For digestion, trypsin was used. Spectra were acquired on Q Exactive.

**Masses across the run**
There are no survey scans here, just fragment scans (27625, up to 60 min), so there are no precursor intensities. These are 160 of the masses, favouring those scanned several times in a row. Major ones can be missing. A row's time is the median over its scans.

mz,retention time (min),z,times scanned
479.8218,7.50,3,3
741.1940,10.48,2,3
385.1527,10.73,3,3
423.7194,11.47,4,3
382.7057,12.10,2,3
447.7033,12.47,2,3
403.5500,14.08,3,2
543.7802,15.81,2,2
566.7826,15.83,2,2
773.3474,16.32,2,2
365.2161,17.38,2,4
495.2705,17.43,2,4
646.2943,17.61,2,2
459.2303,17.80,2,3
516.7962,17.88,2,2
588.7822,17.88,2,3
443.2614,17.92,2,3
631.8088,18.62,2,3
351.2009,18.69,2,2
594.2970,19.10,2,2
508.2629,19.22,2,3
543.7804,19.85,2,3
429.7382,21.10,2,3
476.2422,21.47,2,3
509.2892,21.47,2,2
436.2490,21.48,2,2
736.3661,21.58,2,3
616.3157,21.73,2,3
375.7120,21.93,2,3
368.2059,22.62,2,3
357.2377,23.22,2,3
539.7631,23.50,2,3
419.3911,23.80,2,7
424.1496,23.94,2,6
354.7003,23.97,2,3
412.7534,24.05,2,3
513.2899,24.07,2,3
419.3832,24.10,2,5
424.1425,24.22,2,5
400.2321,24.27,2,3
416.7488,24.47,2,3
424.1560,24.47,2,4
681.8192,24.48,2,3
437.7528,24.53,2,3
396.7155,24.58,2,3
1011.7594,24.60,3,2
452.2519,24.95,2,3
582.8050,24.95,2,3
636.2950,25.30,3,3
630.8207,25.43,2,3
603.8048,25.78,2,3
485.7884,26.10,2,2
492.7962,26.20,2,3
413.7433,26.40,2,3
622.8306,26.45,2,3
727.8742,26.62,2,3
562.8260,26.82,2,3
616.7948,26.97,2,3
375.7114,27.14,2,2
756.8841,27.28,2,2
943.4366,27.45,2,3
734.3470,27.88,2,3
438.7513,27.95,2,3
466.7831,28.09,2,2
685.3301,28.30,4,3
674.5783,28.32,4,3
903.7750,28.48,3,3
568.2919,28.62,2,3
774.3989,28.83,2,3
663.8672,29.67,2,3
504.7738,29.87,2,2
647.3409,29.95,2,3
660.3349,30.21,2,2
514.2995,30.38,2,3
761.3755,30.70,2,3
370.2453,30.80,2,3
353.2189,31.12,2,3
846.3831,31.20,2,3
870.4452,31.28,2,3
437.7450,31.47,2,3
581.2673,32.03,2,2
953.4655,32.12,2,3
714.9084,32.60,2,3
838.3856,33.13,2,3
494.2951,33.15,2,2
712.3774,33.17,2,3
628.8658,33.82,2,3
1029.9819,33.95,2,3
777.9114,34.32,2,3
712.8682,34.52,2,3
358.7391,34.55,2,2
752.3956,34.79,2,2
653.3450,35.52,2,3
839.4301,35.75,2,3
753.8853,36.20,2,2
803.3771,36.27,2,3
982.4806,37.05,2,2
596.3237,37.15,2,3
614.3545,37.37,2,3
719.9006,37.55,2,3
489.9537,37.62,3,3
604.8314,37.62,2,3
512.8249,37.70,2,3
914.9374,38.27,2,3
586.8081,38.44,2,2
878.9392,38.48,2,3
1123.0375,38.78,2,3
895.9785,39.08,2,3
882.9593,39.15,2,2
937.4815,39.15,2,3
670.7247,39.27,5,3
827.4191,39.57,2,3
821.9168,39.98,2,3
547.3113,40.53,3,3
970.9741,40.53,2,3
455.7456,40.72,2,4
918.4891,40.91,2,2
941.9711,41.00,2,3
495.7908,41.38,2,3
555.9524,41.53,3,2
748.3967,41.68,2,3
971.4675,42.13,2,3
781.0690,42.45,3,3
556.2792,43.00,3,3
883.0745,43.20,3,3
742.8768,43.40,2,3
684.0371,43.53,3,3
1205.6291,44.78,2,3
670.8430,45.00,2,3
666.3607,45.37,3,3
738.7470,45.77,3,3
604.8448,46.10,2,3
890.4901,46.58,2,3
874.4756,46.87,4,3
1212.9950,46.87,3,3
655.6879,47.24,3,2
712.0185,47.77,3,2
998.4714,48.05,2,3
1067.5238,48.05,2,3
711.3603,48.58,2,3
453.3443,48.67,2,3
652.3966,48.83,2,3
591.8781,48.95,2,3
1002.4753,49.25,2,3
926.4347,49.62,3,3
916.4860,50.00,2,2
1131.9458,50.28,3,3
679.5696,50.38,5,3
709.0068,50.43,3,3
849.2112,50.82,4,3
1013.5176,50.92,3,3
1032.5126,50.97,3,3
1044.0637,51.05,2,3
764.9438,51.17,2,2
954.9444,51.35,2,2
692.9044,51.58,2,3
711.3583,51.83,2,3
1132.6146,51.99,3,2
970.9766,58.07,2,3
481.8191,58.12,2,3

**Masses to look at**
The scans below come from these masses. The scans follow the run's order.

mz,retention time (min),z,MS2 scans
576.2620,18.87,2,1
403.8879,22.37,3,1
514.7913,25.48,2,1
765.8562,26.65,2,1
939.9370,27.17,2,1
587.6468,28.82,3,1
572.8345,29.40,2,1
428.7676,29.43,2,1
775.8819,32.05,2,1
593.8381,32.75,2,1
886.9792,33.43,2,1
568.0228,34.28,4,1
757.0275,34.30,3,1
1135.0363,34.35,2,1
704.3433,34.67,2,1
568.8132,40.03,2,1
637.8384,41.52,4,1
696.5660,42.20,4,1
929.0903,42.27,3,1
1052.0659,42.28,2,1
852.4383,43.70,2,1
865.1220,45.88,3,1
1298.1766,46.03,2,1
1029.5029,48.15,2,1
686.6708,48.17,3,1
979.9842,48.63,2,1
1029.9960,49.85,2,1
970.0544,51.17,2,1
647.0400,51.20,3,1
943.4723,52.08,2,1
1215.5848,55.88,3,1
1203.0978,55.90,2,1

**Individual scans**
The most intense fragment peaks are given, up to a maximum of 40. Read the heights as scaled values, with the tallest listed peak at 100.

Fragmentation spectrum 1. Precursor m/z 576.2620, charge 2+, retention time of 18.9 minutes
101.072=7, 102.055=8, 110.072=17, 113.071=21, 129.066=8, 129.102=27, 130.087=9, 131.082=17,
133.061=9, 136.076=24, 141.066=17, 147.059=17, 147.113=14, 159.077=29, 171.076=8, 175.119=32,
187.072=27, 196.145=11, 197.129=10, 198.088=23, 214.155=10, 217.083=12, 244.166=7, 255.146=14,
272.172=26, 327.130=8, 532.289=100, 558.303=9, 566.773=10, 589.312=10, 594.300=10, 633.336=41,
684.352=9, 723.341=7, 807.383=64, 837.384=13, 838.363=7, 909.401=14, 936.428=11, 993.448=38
Best match: GTGEC(pam)TPYPR - secure
Fragment assignments: 532.289 [y4]; 807.383 [y6]; 633.336 [y5]; 993.448 [y8]; 175.119 [y1]; 159.077 [b2]; 187.072 [internal-GE]; 272.172 [y2]; 136.076 [imm(Y)]; 198.088 [b3-H2O]; 141.066 [b2-H2O]; 131.082 [a2]; 255.146 [y2-NH3]; 936.428 [y7]; 102.055 [imm(E)]; 327.130 [b4-H2O]

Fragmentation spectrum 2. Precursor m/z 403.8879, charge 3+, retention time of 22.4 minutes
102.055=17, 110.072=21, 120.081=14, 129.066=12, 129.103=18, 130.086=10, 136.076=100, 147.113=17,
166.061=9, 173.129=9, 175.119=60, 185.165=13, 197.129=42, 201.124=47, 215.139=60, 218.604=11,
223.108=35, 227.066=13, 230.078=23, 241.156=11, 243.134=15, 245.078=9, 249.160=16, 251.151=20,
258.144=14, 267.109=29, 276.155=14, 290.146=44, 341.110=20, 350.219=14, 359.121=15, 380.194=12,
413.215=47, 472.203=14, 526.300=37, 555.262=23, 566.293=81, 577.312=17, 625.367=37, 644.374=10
Best match: IEDNIVIHEK - secure
Fragment assignments: 215.139 [a2]; 413.215 [y3]; 526.300 [y4]; 625.367 [y5]; 110.072 [imm(H)]; 341.110 [internal-EDN-H2O]; 129.103 [y1-H2O]; 102.055 [imm(E)]; 147.113 [y1]; 243.134 [b2]; 359.121 [internal-EDN]; 258.144 [y2-H2O]; 350.219 [internal-VIH]; 276.155 [y2]; 472.203 [b4]; 380.194 [internal-IHE]; 130.086 [y1-NH3]

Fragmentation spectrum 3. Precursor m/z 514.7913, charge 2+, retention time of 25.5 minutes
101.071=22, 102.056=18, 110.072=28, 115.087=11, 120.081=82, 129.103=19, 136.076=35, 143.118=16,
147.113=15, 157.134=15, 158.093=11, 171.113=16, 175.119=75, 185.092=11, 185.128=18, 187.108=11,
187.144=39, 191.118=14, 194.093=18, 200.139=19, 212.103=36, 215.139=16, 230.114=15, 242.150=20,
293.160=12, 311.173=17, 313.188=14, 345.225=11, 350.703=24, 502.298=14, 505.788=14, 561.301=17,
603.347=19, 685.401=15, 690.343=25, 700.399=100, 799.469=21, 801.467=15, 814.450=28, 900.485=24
Best match: QTVPTLVDR - secure
Fragment assignments: 700.399 [y6]; 175.119 [y1]; 212.103 [b2-H2O]; 350.703 [y6++]; 101.071 [a1]; 799.469 [y7]; 603.347 [y5]; 311.173 [b3-H2O]; 230.114 [b2]; 505.788 [prec-H2O++]; 502.298 [y4]; 158.093 [y1-NH3]

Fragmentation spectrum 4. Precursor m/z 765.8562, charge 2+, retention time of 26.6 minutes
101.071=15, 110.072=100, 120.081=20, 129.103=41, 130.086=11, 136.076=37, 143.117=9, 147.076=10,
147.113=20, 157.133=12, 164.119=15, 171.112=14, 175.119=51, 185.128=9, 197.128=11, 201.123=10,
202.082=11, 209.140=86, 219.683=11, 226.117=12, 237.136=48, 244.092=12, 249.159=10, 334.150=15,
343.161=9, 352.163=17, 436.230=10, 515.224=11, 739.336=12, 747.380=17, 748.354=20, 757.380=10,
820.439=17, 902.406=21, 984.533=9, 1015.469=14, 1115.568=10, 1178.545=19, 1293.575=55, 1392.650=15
Best match: HVDYLYANSYER at M+1 - secure
Fragment assignments: 110.072 [imm(H)]; 209.140 [a2]; 1293.575 [y10]; 175.119 [y1]; 237.136 [b2]; 136.076 [imm(Y)]; 902.406 [y7]; 1178.545 [y9]; 352.163 [b3]; 1392.650 [y11]; 334.150 [b3-H2O]; 1015.469 [y8]; 739.336 [y6]; 515.224 [b4]; 202.082 [internal-NS]

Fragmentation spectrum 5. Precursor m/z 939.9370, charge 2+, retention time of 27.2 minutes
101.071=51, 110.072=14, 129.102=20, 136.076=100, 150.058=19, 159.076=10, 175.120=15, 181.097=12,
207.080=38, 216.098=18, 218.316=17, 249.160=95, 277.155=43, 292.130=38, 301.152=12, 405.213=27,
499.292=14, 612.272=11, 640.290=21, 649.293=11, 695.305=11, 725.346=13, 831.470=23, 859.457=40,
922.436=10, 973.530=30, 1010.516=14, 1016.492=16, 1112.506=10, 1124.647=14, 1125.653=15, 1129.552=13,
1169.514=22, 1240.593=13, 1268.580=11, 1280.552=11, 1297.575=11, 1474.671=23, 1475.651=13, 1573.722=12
Best match: IYQSTTNAHINTGDGVGM - probable
Fragment assignments: 136.076 [imm(Y)]; 249.160 [a2]; 101.071 [imm(Q)]; 277.155 [b2]; 207.080 [y2]; 292.130 [internal-YQ]; 405.213 [b3]; 1474.671 [y15]; 150.058 [y1]; 216.098 [internal-QS]; 1016.492 [b9]; 110.072 [imm(H)]; 1129.552 [b10]; 1573.722 [b15]; 1268.580 [y13-H2O]; 159.076 [internal-TG]

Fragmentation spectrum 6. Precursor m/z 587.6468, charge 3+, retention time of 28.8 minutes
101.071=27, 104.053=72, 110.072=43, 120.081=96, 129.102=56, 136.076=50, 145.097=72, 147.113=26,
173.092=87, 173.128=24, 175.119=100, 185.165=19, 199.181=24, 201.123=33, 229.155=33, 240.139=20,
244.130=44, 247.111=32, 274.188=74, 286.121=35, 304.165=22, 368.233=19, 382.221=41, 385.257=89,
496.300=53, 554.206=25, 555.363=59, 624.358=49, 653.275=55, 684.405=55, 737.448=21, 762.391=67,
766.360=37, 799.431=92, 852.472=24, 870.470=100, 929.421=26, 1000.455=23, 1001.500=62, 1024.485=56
Best match: RPQPPADFDLQAHIR - secure
Fragment assignments: 175.119 [y1]; 120.081 [imm(F)]; 762.391 [b7]; 1024.485 [b9]; 496.300 [y4]; 624.358 [y5]; 110.072 [imm(H)]; 382.221 [b3]; 101.071 [imm(Q)]; 852.472 [y7]; 737.448 [y6]; 240.139 [b4++]

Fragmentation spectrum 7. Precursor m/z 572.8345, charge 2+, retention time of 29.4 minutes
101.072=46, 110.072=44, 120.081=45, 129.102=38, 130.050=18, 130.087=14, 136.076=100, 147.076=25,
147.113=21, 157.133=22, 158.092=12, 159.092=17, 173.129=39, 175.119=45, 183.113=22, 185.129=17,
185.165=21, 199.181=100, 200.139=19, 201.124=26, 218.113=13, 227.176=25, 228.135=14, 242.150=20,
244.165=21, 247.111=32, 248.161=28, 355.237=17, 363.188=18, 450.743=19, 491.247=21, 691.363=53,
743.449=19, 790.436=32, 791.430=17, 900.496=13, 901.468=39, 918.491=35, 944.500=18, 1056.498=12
Best match: LIQVSLQDTK - secure
Fragment assignments: 199.181 [a2]; 691.363 [y6]; 101.072 [imm(Q)]; 901.468 [y8-NH3]; 129.102 [y1-H2O]; 918.491 [y8]; 790.436 [y7]; 248.161 [y2]; 227.176 [b2]; 147.113 [y1]; 491.247 [y4]; 450.743 [y8-H2O++]; 363.188 [y3]; 355.237 [b3]; 130.087 [y1-NH3]

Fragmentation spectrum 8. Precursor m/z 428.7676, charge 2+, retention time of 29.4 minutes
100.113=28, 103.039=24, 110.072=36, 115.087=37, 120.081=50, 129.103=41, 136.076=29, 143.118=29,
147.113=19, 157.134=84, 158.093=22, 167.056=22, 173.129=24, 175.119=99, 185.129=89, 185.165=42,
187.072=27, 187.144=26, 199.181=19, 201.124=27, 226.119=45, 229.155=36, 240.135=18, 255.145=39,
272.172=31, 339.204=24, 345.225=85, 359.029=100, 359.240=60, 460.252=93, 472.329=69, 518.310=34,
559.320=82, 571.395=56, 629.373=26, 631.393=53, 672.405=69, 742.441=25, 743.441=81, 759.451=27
Best match: IAIVDGLR - secure
Fragment assignments: 175.119 [y1]; 460.252 [y4]; 185.129 [b2]; 345.225 [y3]; 157.134 [a2]; 559.320 [y5]; 743.441 [y7]; 672.405 [y6]; 158.093 [y1-NH3]

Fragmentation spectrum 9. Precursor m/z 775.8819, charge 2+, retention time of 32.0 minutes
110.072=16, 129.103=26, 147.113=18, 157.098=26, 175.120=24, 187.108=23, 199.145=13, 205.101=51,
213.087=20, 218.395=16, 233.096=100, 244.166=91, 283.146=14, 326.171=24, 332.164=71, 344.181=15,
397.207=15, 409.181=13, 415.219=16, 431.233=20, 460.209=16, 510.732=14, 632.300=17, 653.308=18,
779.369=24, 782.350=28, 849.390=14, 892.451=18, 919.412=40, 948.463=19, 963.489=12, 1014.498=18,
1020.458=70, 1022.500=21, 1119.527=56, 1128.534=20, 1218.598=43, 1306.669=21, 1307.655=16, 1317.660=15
Best match: TMVVVTHEMEFAR at M+1 - secure
Fragment assignments: 233.096 [b2]; 332.164 [b3]; 1020.458 [y8]; 1119.527 [y9]; 205.101 [a2]; 1218.598 [y10]; 919.412 [y7]; 782.350 [y6]; 175.120 [y1]; 431.233 [b4]; 653.308 [y5]; 460.209 [y7++]; 110.072 [imm(H)]; 1317.660 [y11]; 510.732 [y8++]; 199.145 [internal-VV]

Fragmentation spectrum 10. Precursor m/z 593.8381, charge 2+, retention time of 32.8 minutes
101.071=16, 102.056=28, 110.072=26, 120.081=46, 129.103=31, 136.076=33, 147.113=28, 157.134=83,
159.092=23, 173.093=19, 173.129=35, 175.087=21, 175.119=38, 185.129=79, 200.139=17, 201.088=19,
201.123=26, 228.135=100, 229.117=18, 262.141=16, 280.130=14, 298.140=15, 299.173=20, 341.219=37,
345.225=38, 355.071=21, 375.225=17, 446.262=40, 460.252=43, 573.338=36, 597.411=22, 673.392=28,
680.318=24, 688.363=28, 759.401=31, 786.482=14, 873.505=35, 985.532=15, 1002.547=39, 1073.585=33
Best match: IAESINIALDK - secure
Fragment assignments: 157.134 [a2]; 185.129 [b2]; 446.262 [y4]; 1002.547 [y9]; 341.219 [internal-INI]; 873.505 [y8]; 1073.585 [y10]; 129.103 [y1-H2O]; 102.056 [imm(E)]; 673.392 [y6]; 147.113 [y1]; 299.173 [internal-NIA]; 375.225 [y3]; 262.141 [y2]

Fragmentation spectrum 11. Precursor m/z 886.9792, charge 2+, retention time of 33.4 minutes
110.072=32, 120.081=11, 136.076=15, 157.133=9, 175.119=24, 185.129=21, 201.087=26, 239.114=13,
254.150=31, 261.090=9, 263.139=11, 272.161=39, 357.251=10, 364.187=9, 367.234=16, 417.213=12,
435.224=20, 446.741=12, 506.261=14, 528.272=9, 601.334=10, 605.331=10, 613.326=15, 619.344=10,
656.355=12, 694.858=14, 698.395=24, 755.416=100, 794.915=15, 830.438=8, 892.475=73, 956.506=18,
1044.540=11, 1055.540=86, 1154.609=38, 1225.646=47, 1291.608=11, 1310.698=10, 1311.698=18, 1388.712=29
Best match: IASLYAVYHGPQGLQR - secure
Fragment assignments: 755.416 [y7]; 1055.540 [y9]; 892.475 [y8]; 1225.646 [y11]; 272.161 [b3]; 1154.609 [y10]; 110.072 [imm(H)]; 254.150 [b3-H2O]; 1388.712 [y12]; 698.395 [y6]; 175.119 [y1]; 185.129 [b2]; 435.224 [internal-ASLY]; 367.234 [b4-H2O]; 613.326 [y11++]; 136.076 [imm(Y)]; 794.915 [y14++]; 694.858 [y12++]; 446.741 [y8++]; 263.139 [internal-VY]; 619.344 [b6]; 157.133 [a2]; 364.187 [internal-SLY]; 528.272 [y9++]; 830.438 [y15++]

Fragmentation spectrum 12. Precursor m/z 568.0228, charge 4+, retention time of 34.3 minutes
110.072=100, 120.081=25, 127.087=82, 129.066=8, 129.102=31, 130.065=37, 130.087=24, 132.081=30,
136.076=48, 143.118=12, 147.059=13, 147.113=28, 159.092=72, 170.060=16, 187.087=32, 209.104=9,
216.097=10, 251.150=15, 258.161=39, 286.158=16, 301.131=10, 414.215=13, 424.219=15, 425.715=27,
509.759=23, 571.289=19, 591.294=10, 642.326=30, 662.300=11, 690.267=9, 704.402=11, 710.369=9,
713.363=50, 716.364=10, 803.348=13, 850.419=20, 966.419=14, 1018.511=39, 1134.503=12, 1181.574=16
Best match: VWTNC(pam)YHLYPAHAAFGGYK - secure
Fragment assignments: 110.072 [imm(H)]; 159.092 [imm(W)]; 713.363 [y7]; 136.076 [imm(Y)]; 1018.511 [y10]; 258.161 [a2]; 129.102 [y1-H2O]; 642.326 [y6]; 147.113 [y1]; 425.715 [y8++]; 120.081 [imm(F)]; 130.087 [y1-NH3]; 509.759 [y10++]; 850.419 [y8]; 571.289 [y5]; 286.158 [b2]; 1181.574 [y11]; 251.150 [internal-HL]; 424.219 [y4]; 414.215 [internal-YHL]; 216.097 [internal-TN]; 716.364 [y13++]; 591.294 [y11++]; 301.131 [internal-YH]; 209.104 [internal-AH]

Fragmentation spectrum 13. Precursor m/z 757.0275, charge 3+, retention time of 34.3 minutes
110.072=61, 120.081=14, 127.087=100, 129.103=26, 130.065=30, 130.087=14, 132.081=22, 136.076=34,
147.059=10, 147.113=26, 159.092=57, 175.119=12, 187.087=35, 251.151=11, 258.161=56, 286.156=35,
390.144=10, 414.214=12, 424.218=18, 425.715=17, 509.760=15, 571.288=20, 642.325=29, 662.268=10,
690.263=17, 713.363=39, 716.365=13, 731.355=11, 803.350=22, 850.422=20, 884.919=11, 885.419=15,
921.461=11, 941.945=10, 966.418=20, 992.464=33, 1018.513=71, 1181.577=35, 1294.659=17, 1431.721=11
The same neutral mass as scan 12, in a different charge state and at about the same time. The peaks in common include that scan's y6, y7, y8, y8++, y10, y10++, y11 and y13++.
Best match: VWTNC(pam)YHLYPAHAAFGGYK - secure
Fragment assignments: 1018.513 [y10]; 110.072 [imm(H)]; 159.092 [imm(W)]; 258.161 [a2]; 713.363 [y7]; 1181.577 [y11]; 286.156 [b2]; 136.076 [imm(Y)]; 992.464 [y17++]; 642.325 [y6]; 129.103 [y1-H2O]; 147.113 [y1]; 571.288 [y5]; 850.422 [y8]; 424.218 [y4]; 425.715 [y8++]; 1294.659 [y12]; 885.419 [y15++ isotope]; 509.760 [y10++]; 130.087 [y1-NH3]; 120.081 [imm(F)]; 716.365 [y13++]; 414.214 [internal-YHL]; 1431.721 [y13]; 884.919 [y15++]; 251.151 [internal-HL]; 921.461 [y9]; 941.945 [y16++]; 390.144 [internal-TNC(pam)]

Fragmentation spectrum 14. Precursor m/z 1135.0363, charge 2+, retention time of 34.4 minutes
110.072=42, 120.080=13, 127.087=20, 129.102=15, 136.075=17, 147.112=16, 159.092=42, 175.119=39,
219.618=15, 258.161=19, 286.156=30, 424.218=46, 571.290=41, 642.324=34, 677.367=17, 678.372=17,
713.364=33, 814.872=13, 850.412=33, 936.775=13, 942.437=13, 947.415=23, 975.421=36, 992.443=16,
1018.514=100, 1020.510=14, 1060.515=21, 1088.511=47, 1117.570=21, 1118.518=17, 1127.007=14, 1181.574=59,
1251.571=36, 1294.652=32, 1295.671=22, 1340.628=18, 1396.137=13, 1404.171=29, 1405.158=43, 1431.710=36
Same neutral mass as scan 13, in a different charge state and at about the same time. Shared peaks include scan 13's y6, y7, y8, y10, y11, y12, y13 and y17++.
Best match: VWTNC(pam)YHLYPAHAAFGGYK - secure
Fragment assignments: 1018.514 [y10]; 1181.574 [y11]; 1088.511 [b8]; 424.218 [y4]; 159.092 [imm(W)]; 110.072 [imm(H)]; 571.290 [y5]; 1251.571 [b9]; 1431.710 [y13]; 975.421 [b7]; 642.324 [y6]; 850.412 [y8]; 713.364 [y7]; 1294.652 [y12]; 286.156 [b2]; 947.415 [a7]; 258.161 [a2]; 136.075 [imm(Y)]; 992.443 [y17++]; 147.112 [y1]; 129.102 [y1-H2O]; 120.080 [imm(F)]

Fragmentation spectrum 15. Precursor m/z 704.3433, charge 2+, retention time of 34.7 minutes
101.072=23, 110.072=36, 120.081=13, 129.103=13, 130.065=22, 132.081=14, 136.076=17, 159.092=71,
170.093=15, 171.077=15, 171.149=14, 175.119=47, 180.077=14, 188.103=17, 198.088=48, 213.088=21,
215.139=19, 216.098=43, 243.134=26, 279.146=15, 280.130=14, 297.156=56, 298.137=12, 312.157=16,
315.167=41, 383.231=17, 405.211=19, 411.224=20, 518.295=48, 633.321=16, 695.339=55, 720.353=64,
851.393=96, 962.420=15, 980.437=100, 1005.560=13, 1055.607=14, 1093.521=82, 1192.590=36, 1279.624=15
Best match: QSVLEMSDITER - secure
Fragment assignments: 980.437 [y8]; 851.393 [y7]; 1093.521 [y9]; 720.353 [y6]; 297.156 [b3-H2O]; 695.339 [prec-H2O++]; 518.295 [y4]; 198.088 [b2-H2O]; 175.119 [y1]; 216.098 [b2]; 315.167 [b3]; 1192.590 [y10]; 243.134 [internal-LE]; 101.072 [a1]; 411.224 [b4-NH3]; 405.211 [y3]; 215.139 [internal-IT]; 188.103 [a2]; 633.321 [y5]; 962.420 [y8-H2O]; 1279.624 [y11]; 298.137 [b3-NH3]

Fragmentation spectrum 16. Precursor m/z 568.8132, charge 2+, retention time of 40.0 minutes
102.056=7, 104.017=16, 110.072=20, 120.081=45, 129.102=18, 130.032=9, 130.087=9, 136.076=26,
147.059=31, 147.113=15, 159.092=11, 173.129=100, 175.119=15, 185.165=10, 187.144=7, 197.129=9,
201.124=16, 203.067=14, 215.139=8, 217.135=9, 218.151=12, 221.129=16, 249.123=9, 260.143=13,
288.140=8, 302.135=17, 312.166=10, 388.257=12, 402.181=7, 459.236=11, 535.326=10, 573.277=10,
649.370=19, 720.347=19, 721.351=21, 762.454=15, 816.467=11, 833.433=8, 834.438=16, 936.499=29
Best match: SIC(pam)LNFGIAK - secure
Fragment assignments: 173.129 [a2]; 120.081 [imm(F)]; 936.499 [y8]; 649.370 [y6]; 129.102 [y1-H2O]; 201.124 [b2]; 762.454 [y7]; 147.113 [y1]; 260.143 [internal-IC(pam)-CO]; 218.151 [y2]; 388.257 [y4]; 535.326 [y5]; 130.087 [y1-NH3]; 288.140 [internal-IC(pam)]; 402.181 [internal-C(pam)LN]

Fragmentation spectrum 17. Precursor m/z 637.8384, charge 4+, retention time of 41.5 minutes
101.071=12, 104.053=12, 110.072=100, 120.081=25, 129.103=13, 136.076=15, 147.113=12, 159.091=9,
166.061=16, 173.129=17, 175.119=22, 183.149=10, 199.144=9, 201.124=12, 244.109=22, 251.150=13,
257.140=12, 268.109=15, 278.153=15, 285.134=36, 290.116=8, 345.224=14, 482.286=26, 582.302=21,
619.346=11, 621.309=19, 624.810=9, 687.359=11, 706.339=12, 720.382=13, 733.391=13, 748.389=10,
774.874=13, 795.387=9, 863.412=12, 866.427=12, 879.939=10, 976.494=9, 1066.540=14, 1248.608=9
Best match: LHQQNVQSIETSSLHLGLLGDMK - probable
Fragment assignments: 110.072 [imm(H)]; 621.309 [b5]; 278.153 [y2]; 251.150 [b2]; 733.391 [y7]; 129.103 [y1-H2O]; 720.382 [b6]; 104.053 [imm(M)]; 101.071 [imm(Q)]; 147.113 [y1]

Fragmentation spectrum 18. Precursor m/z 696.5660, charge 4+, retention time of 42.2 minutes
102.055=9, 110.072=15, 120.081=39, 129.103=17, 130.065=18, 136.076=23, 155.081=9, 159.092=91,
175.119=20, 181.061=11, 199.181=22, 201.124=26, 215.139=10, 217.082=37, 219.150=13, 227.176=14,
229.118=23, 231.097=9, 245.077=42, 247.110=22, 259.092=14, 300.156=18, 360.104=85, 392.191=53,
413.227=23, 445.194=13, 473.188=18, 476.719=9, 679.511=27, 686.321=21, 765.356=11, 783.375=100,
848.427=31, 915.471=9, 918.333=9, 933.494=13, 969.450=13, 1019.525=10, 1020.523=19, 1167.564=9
Best match: DEDIIIFTADHGC(pam)DPTWPGTDHTR - probable
Fragment assignments: 783.375 [y7]; 159.092 [imm(W)]; 360.104 [b3]; 392.191 [y7++]; 245.077 [b2]; 120.081 [imm(F)]; 217.082 [a2]; 201.124 [internal-DI-CO]; 413.227 [y3]; 229.118 [internal-DI]; 199.181 [internal-II-CO]; 686.321 [y6]; 175.119 [y1]; 473.188 [b4]; 110.072 [imm(H)]; 227.176 [internal-II]; 445.194 [a4]; 969.450 [y8]; 102.055 [imm(E)]; 155.081 [internal-PG]; 476.719 [y8-NH3++]; 1167.564 [y10]

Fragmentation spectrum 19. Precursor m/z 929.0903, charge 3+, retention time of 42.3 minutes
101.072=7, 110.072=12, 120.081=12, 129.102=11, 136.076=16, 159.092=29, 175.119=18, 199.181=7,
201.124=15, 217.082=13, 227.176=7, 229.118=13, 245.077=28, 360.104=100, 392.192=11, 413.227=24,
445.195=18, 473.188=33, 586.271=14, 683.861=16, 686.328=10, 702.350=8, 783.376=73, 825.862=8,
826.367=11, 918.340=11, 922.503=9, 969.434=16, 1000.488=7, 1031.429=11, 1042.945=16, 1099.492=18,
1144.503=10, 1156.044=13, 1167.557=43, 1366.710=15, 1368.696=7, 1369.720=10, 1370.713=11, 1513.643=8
Best match: DEDIIIFTADHGC(pam)DPTWPGTDHTR at M+2 - secure
Fragment assignments: 360.104 [b3]; 783.376 [y7]; 1167.557 [y10]; 473.188 [b4]; 159.092 [imm(W)]; 245.077 [b2]; 413.227 [y3]; 175.119 [y1]; 445.195 [a4]; 1099.492 [y19++]; 1042.945 [y18++]; 201.124 [internal-DI-CO]; 586.271 [b5]; 1156.044 [y20++]; 217.082 [a2]; 229.118 [internal-DI]; 110.072 [imm(H)]; 120.081 [imm(F)]; 392.192 [y7++]; 826.367 [y14++ isotope]; 686.328 [y6]; 825.862 [y14++]; 1513.643 [y13]; 227.176 [internal-II]; 199.181 [internal-II-CO]

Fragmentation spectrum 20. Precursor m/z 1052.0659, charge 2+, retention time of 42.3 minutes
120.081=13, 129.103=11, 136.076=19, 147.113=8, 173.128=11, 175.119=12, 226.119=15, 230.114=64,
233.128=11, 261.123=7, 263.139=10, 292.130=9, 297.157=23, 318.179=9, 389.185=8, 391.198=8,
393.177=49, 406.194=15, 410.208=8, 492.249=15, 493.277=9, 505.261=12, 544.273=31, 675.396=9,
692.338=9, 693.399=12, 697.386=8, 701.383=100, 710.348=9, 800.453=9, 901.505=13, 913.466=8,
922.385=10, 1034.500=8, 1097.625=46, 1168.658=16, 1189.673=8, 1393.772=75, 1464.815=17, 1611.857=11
Best match: TQYVFAPQAPVTVPVVGSDK - secure
Fragment assignments: 701.383 [y7]; 1393.772 [y14]; 230.114 [b2]; 393.177 [b3]; 1097.625 [y11]; 297.157 [internal-APQ]; 136.076 [imm(Y)]; 1464.815 [y15]; 1168.658 [y12]; 226.119 [internal-PQ]; 406.194 [y4]; 492.249 [b4]; 120.081 [imm(F)]; 901.505 [y9]; 505.261 [y5]; 1611.857 [y16]; 129.103 [y1-H2O]; 263.139 [internal-YV]; 292.130 [internal-QY]; 692.338 [b6-H2O]; 493.277 [internal-PQAPV]; 800.453 [y8]; 710.348 [b6]; 697.386 [y14++]; 410.208 [internal-YVF]; 147.113 [y1]; 391.198 [internal-QYV]

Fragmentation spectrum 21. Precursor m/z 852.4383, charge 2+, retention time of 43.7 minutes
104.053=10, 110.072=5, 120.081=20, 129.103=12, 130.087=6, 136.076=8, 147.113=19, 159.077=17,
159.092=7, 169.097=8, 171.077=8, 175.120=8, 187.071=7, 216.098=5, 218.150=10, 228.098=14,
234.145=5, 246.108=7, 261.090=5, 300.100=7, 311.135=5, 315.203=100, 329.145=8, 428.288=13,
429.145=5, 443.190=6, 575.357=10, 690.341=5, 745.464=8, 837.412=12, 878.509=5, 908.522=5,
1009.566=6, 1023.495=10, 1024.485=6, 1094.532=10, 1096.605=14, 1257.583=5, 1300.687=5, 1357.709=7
Best match: TGSTGGFSTYAVFIPAK - secure
Fragment assignments: 315.203 [y3]; 120.081 [imm(F)]; 147.113 [y1]; 159.077 [b2]; 228.098 [b3-H2O]; 1096.605 [y10]; 428.288 [y4]; 129.103 [y1-H2O]; 218.150 [y2]; 575.357 [y5]; 136.076 [imm(Y)]; 329.145 [b4-H2O]; 745.464 [y7]; 169.097 [internal-PA]; 246.108 [b3]; 1357.709 [y13]; 130.087 [y1-NH3]; 443.190 [b6-H2O]; 1009.566 [y9]; 216.098 [internal-TGG]; 908.522 [y8]; 1300.687 [y12]

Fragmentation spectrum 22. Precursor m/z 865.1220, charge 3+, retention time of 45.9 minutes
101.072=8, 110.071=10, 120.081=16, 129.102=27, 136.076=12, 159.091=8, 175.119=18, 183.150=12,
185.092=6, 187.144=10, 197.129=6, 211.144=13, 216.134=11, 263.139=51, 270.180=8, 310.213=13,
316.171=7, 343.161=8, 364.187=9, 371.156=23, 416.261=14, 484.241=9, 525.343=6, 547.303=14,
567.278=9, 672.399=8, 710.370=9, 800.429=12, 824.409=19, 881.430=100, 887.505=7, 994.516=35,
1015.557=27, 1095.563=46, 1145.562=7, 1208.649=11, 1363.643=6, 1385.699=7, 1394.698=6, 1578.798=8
Best match: SKPIVFSGAQPSGELTIGNYMGALR - secure
Fragment assignments: 881.430 [y8]; 1095.563 [y10]; 994.516 [y9]; 1015.557 [b10]; 371.156 [internal-PSGE]; 824.409 [y7]; 175.119 [y1]; 120.081 [imm(F)]; 416.261 [y4]; 547.303 [y5]; 310.213 [internal-PIV]; 211.144 [internal-PI]; 800.429 [b16++]; 136.076 [imm(Y)]; 183.150 [internal-PI-CO]; 1208.649 [y11]; 216.134 [b2]; 710.370 [y6]; 484.241 [internal-PSGEL]; 1578.798 [y15]; 101.072 [imm(Q)]; 887.505 [b9]; 1385.699 [b14]; 525.343 [b5]; 1394.698 [y13]; 185.092 [internal-PS]

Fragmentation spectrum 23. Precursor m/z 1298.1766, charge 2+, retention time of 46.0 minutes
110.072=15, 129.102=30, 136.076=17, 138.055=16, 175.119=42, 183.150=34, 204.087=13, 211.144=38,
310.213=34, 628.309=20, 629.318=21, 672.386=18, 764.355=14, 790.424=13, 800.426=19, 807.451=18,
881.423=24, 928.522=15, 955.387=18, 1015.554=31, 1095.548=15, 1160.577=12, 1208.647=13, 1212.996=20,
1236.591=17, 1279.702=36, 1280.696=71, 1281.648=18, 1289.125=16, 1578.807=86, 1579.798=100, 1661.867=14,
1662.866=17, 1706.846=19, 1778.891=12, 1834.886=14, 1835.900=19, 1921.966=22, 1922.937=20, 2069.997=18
Best match: SKPIVFSGAQPSGELTIGNYMGALR at M+2 - probable
Fragment assignments: 1579.798 [y15 isotope]; 1578.807 [y15]; 175.119 [y1]; 310.213 [internal-PIV]; 1015.554 [b10]; 881.423 [y8]; 1921.966 [y19]; 1835.900 [y18 isotope]; 1706.846 [y16]; 800.426 [b16++]; 136.076 [imm(Y)]; 1095.548 [y10]; 1834.886 [y18]; 1208.647 [y11]

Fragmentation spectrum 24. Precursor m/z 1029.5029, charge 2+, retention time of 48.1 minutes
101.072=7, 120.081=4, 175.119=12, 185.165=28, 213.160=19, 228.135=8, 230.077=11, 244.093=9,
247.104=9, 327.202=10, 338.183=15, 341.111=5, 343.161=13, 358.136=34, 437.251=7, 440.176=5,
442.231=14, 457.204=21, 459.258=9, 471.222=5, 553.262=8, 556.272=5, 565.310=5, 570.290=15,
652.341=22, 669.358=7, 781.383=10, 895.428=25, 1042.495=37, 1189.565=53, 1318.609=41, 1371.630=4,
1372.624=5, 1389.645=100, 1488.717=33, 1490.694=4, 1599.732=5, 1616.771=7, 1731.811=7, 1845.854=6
Best match: VINDQVAEFFNESQVYR - secure
Fragment assignments: 1389.645 [y11]; 1189.565 [y9]; 1318.609 [y10]; 1042.495 [y8]; 358.136 [internal-NDQ]; 1488.717 [y12]; 185.165 [a2]; 895.428 [y7]; 652.341 [y5]; 457.204 [internal-NDQV]; 213.160 [b2]; 570.290 [b5]; 338.183 [y2]; 442.231 [b4]; 343.161 [internal-IND]; 175.119 [y1]; 230.077 [internal-ND]; 327.202 [b3]; 781.383 [y6]; 244.093 [internal-DQ]; 553.262 [b5-NH3]; 228.135 [internal-IN]; 1616.771 [y13]; 669.358 [b6]; 437.251 [y3]; 101.072 [imm(Q)]; 1731.811 [y14]; 1845.854 [y15]; 471.222 [internal-INDQ]; 1372.624 [y11-NH3]; 1599.732 [y13-NH3]; 565.310 [y4]; 1371.630 [y11-H2O]; 120.081 [imm(F)]

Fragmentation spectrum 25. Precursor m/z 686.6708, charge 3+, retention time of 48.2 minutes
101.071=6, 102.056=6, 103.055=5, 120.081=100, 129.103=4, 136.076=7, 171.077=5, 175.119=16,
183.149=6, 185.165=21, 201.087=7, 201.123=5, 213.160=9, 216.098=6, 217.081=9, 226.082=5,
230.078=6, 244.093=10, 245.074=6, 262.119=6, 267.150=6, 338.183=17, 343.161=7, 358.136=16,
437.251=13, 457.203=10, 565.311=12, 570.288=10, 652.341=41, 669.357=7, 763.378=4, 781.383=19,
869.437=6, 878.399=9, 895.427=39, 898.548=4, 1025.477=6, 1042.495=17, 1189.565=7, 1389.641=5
The same neutral mass as scan 24, in a different charge state and at about the same time. Recurring here: that scan's y3, y4, y5, y6, y7, y8, y9 and y11.
Best match: VINDQVAEFFNESQVYR - secure
Fragment assignments: 120.081 [imm(F)]; 652.341 [y5]; 895.427 [y7]; 185.165 [a2]; 781.383 [y6]; 338.183 [y2]; 1042.495 [y8]; 175.119 [y1]; 358.136 [internal-NDQ]; 437.251 [y3]; 565.311 [y4]; 570.288 [b5]; 457.203 [internal-NDQV]; 244.093 [internal-DQ]; 878.399 [y7-NH3]; 217.081 [internal-ES]; 213.160 [b2]; 201.087 [internal-AE]; 1189.565 [y9]; 343.161 [internal-IND]; 669.357 [b6]; 136.076 [imm(Y)]; 101.071 [imm(Q)]; 1025.477 [y8-NH3]; 102.056 [imm(E)]; 216.098 [internal-SQ]; 230.078 [internal-ND]; 869.437 [b8]; 262.119 [internal-FN]; 1389.641 [y11]; 763.378 [y6-H2O]

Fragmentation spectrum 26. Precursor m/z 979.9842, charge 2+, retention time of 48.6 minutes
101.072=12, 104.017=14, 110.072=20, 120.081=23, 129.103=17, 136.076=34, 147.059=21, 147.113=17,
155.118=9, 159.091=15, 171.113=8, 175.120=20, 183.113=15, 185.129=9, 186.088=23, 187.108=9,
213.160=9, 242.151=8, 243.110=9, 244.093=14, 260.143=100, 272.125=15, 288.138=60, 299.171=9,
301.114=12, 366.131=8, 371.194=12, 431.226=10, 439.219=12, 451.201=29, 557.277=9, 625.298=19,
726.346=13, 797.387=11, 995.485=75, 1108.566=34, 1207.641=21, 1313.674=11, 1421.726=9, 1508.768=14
Best match: C(pam)LYSDVVLPTATWYEK - secure
Fragment assignments: 260.143 [a2]; 995.485 [y8]; 288.138 [b2]; 136.076 [imm(Y)]; 1108.566 [y9]; 451.201 [b3]; 1207.641 [y10]; 147.059 [a1]; 625.298 [y4]; 129.103 [y1-H2O]; 147.113 [y1]; 159.091 [imm(W)]; 1508.768 [y13]; 726.346 [y5]; 439.219 [y3]; 371.194 [internal-PTAT]; 797.387 [y6]; 1421.726 [y12]; 213.160 [internal-VL]; 366.131 [internal-YSD]

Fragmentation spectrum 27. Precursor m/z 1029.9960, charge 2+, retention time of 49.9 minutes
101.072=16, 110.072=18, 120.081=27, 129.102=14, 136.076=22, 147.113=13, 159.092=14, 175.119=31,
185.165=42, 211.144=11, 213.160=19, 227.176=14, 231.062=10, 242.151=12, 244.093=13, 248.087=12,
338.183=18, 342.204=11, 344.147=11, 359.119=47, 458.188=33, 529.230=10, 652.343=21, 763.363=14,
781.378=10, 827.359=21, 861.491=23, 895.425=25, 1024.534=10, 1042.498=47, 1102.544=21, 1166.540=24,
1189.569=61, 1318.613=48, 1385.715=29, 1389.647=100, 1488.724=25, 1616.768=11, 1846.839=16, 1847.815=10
Against scan 24, the neutral mass is about 0.99 Da heavier. Shared peaks include scan 24's y6, y7, y8, y9, y10, y11, y12 and y13. Moved by the same mass: scan 24's y15 to 1846.839.
Best match: VIN(deam)DQVAEFFNESQVYR - probable
Fragment assignments: 1389.647 [y11]; 1189.569 [y9]; 1318.613 [y10]; 359.119 [internal-N(deam)DQ]; 1042.498 [y8]; 185.165 [a2]; 458.188 [internal-N(deam)DQV]; 175.119 [y1]; 120.081 [imm(F)]; 1488.724 [y12]; 895.425 [y7]; 136.076 [imm(Y)]; 652.343 [y5]; 213.160 [b2]; 338.183 [y2]; 101.072 [imm(Q)]; 1846.839 [y15]; 763.363 [y6-H2O]; 244.093 [internal-DQ]; 344.147 [internal-IN(deam)D]; 1616.768 [y13]; 781.378 [y6]; 231.062 [internal-N(deam)D]

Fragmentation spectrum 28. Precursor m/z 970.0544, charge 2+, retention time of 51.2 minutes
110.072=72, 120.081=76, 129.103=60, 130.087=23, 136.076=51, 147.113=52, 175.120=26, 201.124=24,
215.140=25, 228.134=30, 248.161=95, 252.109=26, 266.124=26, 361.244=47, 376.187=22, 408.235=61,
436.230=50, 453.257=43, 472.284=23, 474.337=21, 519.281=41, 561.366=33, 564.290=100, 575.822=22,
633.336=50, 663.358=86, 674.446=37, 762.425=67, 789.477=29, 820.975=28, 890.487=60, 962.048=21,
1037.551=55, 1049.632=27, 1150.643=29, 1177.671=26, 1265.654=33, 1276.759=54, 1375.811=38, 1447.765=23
Best match: ALNHQVVQFIDLSLITK - secure
Fragment assignments: 564.290 [b5]; 248.161 [y2]; 663.358 [b6]; 120.081 [imm(F)]; 110.072 [imm(H)]; 762.425 [b7]; 408.235 [a4]; 890.487 [b8]; 129.103 [y1-H2O]; 1037.551 [b9]; 1276.759 [y11]; 147.113 [y1]; 633.336 [b11++]; 436.230 [b4]; 361.244 [y3]; 519.281 [b9++]; 1375.811 [y12]; 674.446 [y6]; 561.366 [y5]; 1265.654 [b11]; 228.134 [internal-LN]; 789.477 [y7]; 1150.643 [b10]; 820.975 [y14++]; 1049.632 [y9]; 266.124 [internal-HQ]; 1177.671 [y10]; 252.109 [internal-NH]; 215.140 [internal-IT]; 201.124 [internal-LS]; 130.087 [y1-NH3]; 1447.765 [b13-H2O]; 575.822 [b10++]; 376.187 [internal-FID]; 474.337 [y4]

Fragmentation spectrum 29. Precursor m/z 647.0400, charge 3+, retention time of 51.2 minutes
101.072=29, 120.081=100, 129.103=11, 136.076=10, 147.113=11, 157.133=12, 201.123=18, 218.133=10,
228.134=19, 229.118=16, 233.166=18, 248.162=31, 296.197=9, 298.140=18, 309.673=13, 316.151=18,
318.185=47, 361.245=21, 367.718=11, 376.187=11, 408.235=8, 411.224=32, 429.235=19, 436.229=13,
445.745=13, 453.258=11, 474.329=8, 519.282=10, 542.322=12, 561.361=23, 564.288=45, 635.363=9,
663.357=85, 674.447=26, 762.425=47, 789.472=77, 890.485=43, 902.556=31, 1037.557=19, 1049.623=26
Same neutral mass as scan 28, at another charge and at about the same time. The peaks in common include that scan's y1, y2, y3, y4, y5, y6, y7 and y9.
Best match: ALNHQVVQFIDLSLITK - secure
Fragment assignments: 120.081 [imm(F)]; 663.357 [b6]; 789.472 [y7]; 762.425 [b7]; 564.288 [b5]; 890.485 [b8]; 902.556 [y8]; 248.162 [y2]; 101.072 [imm(Q)]; 674.447 [y6]; 1049.623 [y9]; 561.361 [y5]; 361.245 [y3]; 429.235 [internal-IDLS]; 1037.557 [b9]; 228.134 [internal-LN]; 201.123 [internal-LS]; 298.140 [internal-DLS-H2O]; 316.151 [internal-DLS]; 229.118 [internal-ID]; 436.229 [b4]; 445.745 [b8++]; 157.133 [a2]; 147.113 [y1]; 129.103 [y1-H2O]; 376.187 [internal-FID]; 519.282 [b9++]; 635.363 [a6]; 408.235 [a4]; 474.329 [y4]

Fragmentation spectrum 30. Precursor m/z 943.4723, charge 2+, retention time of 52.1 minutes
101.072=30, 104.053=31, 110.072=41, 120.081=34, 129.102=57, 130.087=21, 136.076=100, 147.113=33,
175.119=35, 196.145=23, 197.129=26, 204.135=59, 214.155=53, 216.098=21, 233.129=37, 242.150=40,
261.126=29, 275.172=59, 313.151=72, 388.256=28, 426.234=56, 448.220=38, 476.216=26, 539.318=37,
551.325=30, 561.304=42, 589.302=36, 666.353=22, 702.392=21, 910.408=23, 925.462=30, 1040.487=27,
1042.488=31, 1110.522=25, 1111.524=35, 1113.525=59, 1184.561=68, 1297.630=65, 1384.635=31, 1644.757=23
Best match: YPSGALLAANFDDYLAGK - secure
Fragment assignments: 136.076 [imm(Y)]; 313.151 [internal-PSGA]; 1184.561 [y11]; 1297.630 [y12]; 204.135 [y2]; 275.172 [y3]; 1113.525 [y10]; 129.102 [y1-H2O]; 426.234 [internal-PSGAL]; 561.304 [a6]; 242.150 [internal-GAL]; 448.220 [a5]; 539.318 [internal-PSGALL]; 233.129 [a2]; 589.302 [b6]; 120.081 [imm(F)]; 147.113 [y1]; 1042.488 [y9]; 551.325 [y5]; 261.126 [b2]; 388.256 [y4]; 476.216 [b5]; 666.353 [y6]; 216.098 [internal-SGA]; 130.087 [y1-NH3]; 702.392 [b7]

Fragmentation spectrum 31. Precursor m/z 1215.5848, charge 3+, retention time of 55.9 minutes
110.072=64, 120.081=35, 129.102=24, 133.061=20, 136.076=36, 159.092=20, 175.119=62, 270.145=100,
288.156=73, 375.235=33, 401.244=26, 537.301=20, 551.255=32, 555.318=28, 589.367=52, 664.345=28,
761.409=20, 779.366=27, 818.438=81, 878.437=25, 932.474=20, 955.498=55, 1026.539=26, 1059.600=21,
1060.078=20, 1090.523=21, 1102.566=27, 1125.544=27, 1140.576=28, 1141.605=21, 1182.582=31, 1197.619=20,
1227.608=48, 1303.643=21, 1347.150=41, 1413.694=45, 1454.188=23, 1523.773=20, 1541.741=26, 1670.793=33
Best match: SSILATYSQSN(deam)QLADFFVEQWSNAHGGDTITVR at M+1 - uncertain; or SSILATYSQSNQLADFFVEQWSNAHGGDTITVR at M+2 - outside chance; or SSILATYSQSNQ(deam)LADFFVEQWSNAHGGDTITVR at M+1 - outside chance
Either deamidation, or the instrument picked a heavier isotope.
Fragment assignments for the leading candidate: 270.145 [b3-H2O]; 818.438 [y8]; 288.156 [b3]; 110.072 [imm(H)]; 175.119 [y1]; 955.498 [y9]; 589.367 [y5]; 1227.608 [y12]; 1413.694 [y13]; 1347.150 [y24++]; 136.076 [imm(Y)]; 120.081 [imm(F)]; 375.235 [y3]; 1670.793 [y15]; 1140.576 [y11]; 555.318 [b6-H2O]; 1125.544 [y20++]; 1026.539 [y10]; 401.244 [b4]; 1541.741 [y14]; 761.409 [y7]; 159.092 [imm(W)]

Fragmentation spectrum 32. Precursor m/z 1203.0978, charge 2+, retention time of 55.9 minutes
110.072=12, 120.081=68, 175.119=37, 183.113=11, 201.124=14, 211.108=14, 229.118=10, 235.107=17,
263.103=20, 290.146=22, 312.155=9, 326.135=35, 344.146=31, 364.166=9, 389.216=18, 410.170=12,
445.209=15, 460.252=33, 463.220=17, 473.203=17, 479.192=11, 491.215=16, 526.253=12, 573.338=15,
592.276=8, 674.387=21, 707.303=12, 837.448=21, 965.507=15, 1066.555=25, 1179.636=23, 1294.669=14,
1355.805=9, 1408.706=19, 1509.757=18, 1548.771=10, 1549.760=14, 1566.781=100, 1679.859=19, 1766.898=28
Best match: no peptide assigned

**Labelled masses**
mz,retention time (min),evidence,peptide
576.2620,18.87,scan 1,GTGEC(pam)TPYPR
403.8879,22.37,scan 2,IEDNIVIHEK
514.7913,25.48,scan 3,QTVPTLVDR
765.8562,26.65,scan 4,HVDYLYANSYER at M+1
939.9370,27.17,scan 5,IYQSTTNAHINTGDGVGM
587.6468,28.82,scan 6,RPQPPADFDLQAHIR
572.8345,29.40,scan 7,LIQVSLQDTK
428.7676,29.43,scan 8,IAIVDGLR
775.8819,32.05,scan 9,TMVVVTHEMEFAR at M+1
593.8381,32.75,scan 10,IAESINIALDK
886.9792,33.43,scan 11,IASLYAVYHGPQGLQR
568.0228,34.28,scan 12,VWTNC(pam)YHLYPAHAAFGGYK
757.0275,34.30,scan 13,VWTNC(pam)YHLYPAHAAFGGYK
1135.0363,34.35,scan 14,VWTNC(pam)YHLYPAHAAFGGYK
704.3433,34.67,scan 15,QSVLEMSDITER
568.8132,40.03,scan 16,SIC(pam)LNFGIAK
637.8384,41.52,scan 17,LHQQNVQSIETSSLHLGLLGDMK
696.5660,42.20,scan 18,DEDIIIFTADHGC(pam)DPTWPGTDHTR
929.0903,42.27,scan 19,DEDIIIFTADHGC(pam)DPTWPGTDHTR at M+2
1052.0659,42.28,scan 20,TQYVFAPQAPVTVPVVGSDK
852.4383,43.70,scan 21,TGSTGGFSTYAVFIPAK
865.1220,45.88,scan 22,SKPIVFSGAQPSGELTIGNYMGALR
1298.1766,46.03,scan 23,SKPIVFSGAQPSGELTIGNYMGALR at M+2
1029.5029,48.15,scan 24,VINDQVAEFFNESQVYR
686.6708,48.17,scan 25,VINDQVAEFFNESQVYR
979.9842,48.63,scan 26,C(pam)LYSDVVLPTATWYEK
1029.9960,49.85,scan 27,VIN(deam)DQVAEFFNESQVYR
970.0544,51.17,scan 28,ALNHQVVQFIDLSLITK
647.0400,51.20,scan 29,ALNHQVVQFIDLSLITK
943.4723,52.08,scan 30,YPSGALLAANFDDYLAGK
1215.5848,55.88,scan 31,SSILATYSQSN(deam)QLADFFVEQWSNAHGGDTITVR at M+1 (uncertain)
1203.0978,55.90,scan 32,unlabelled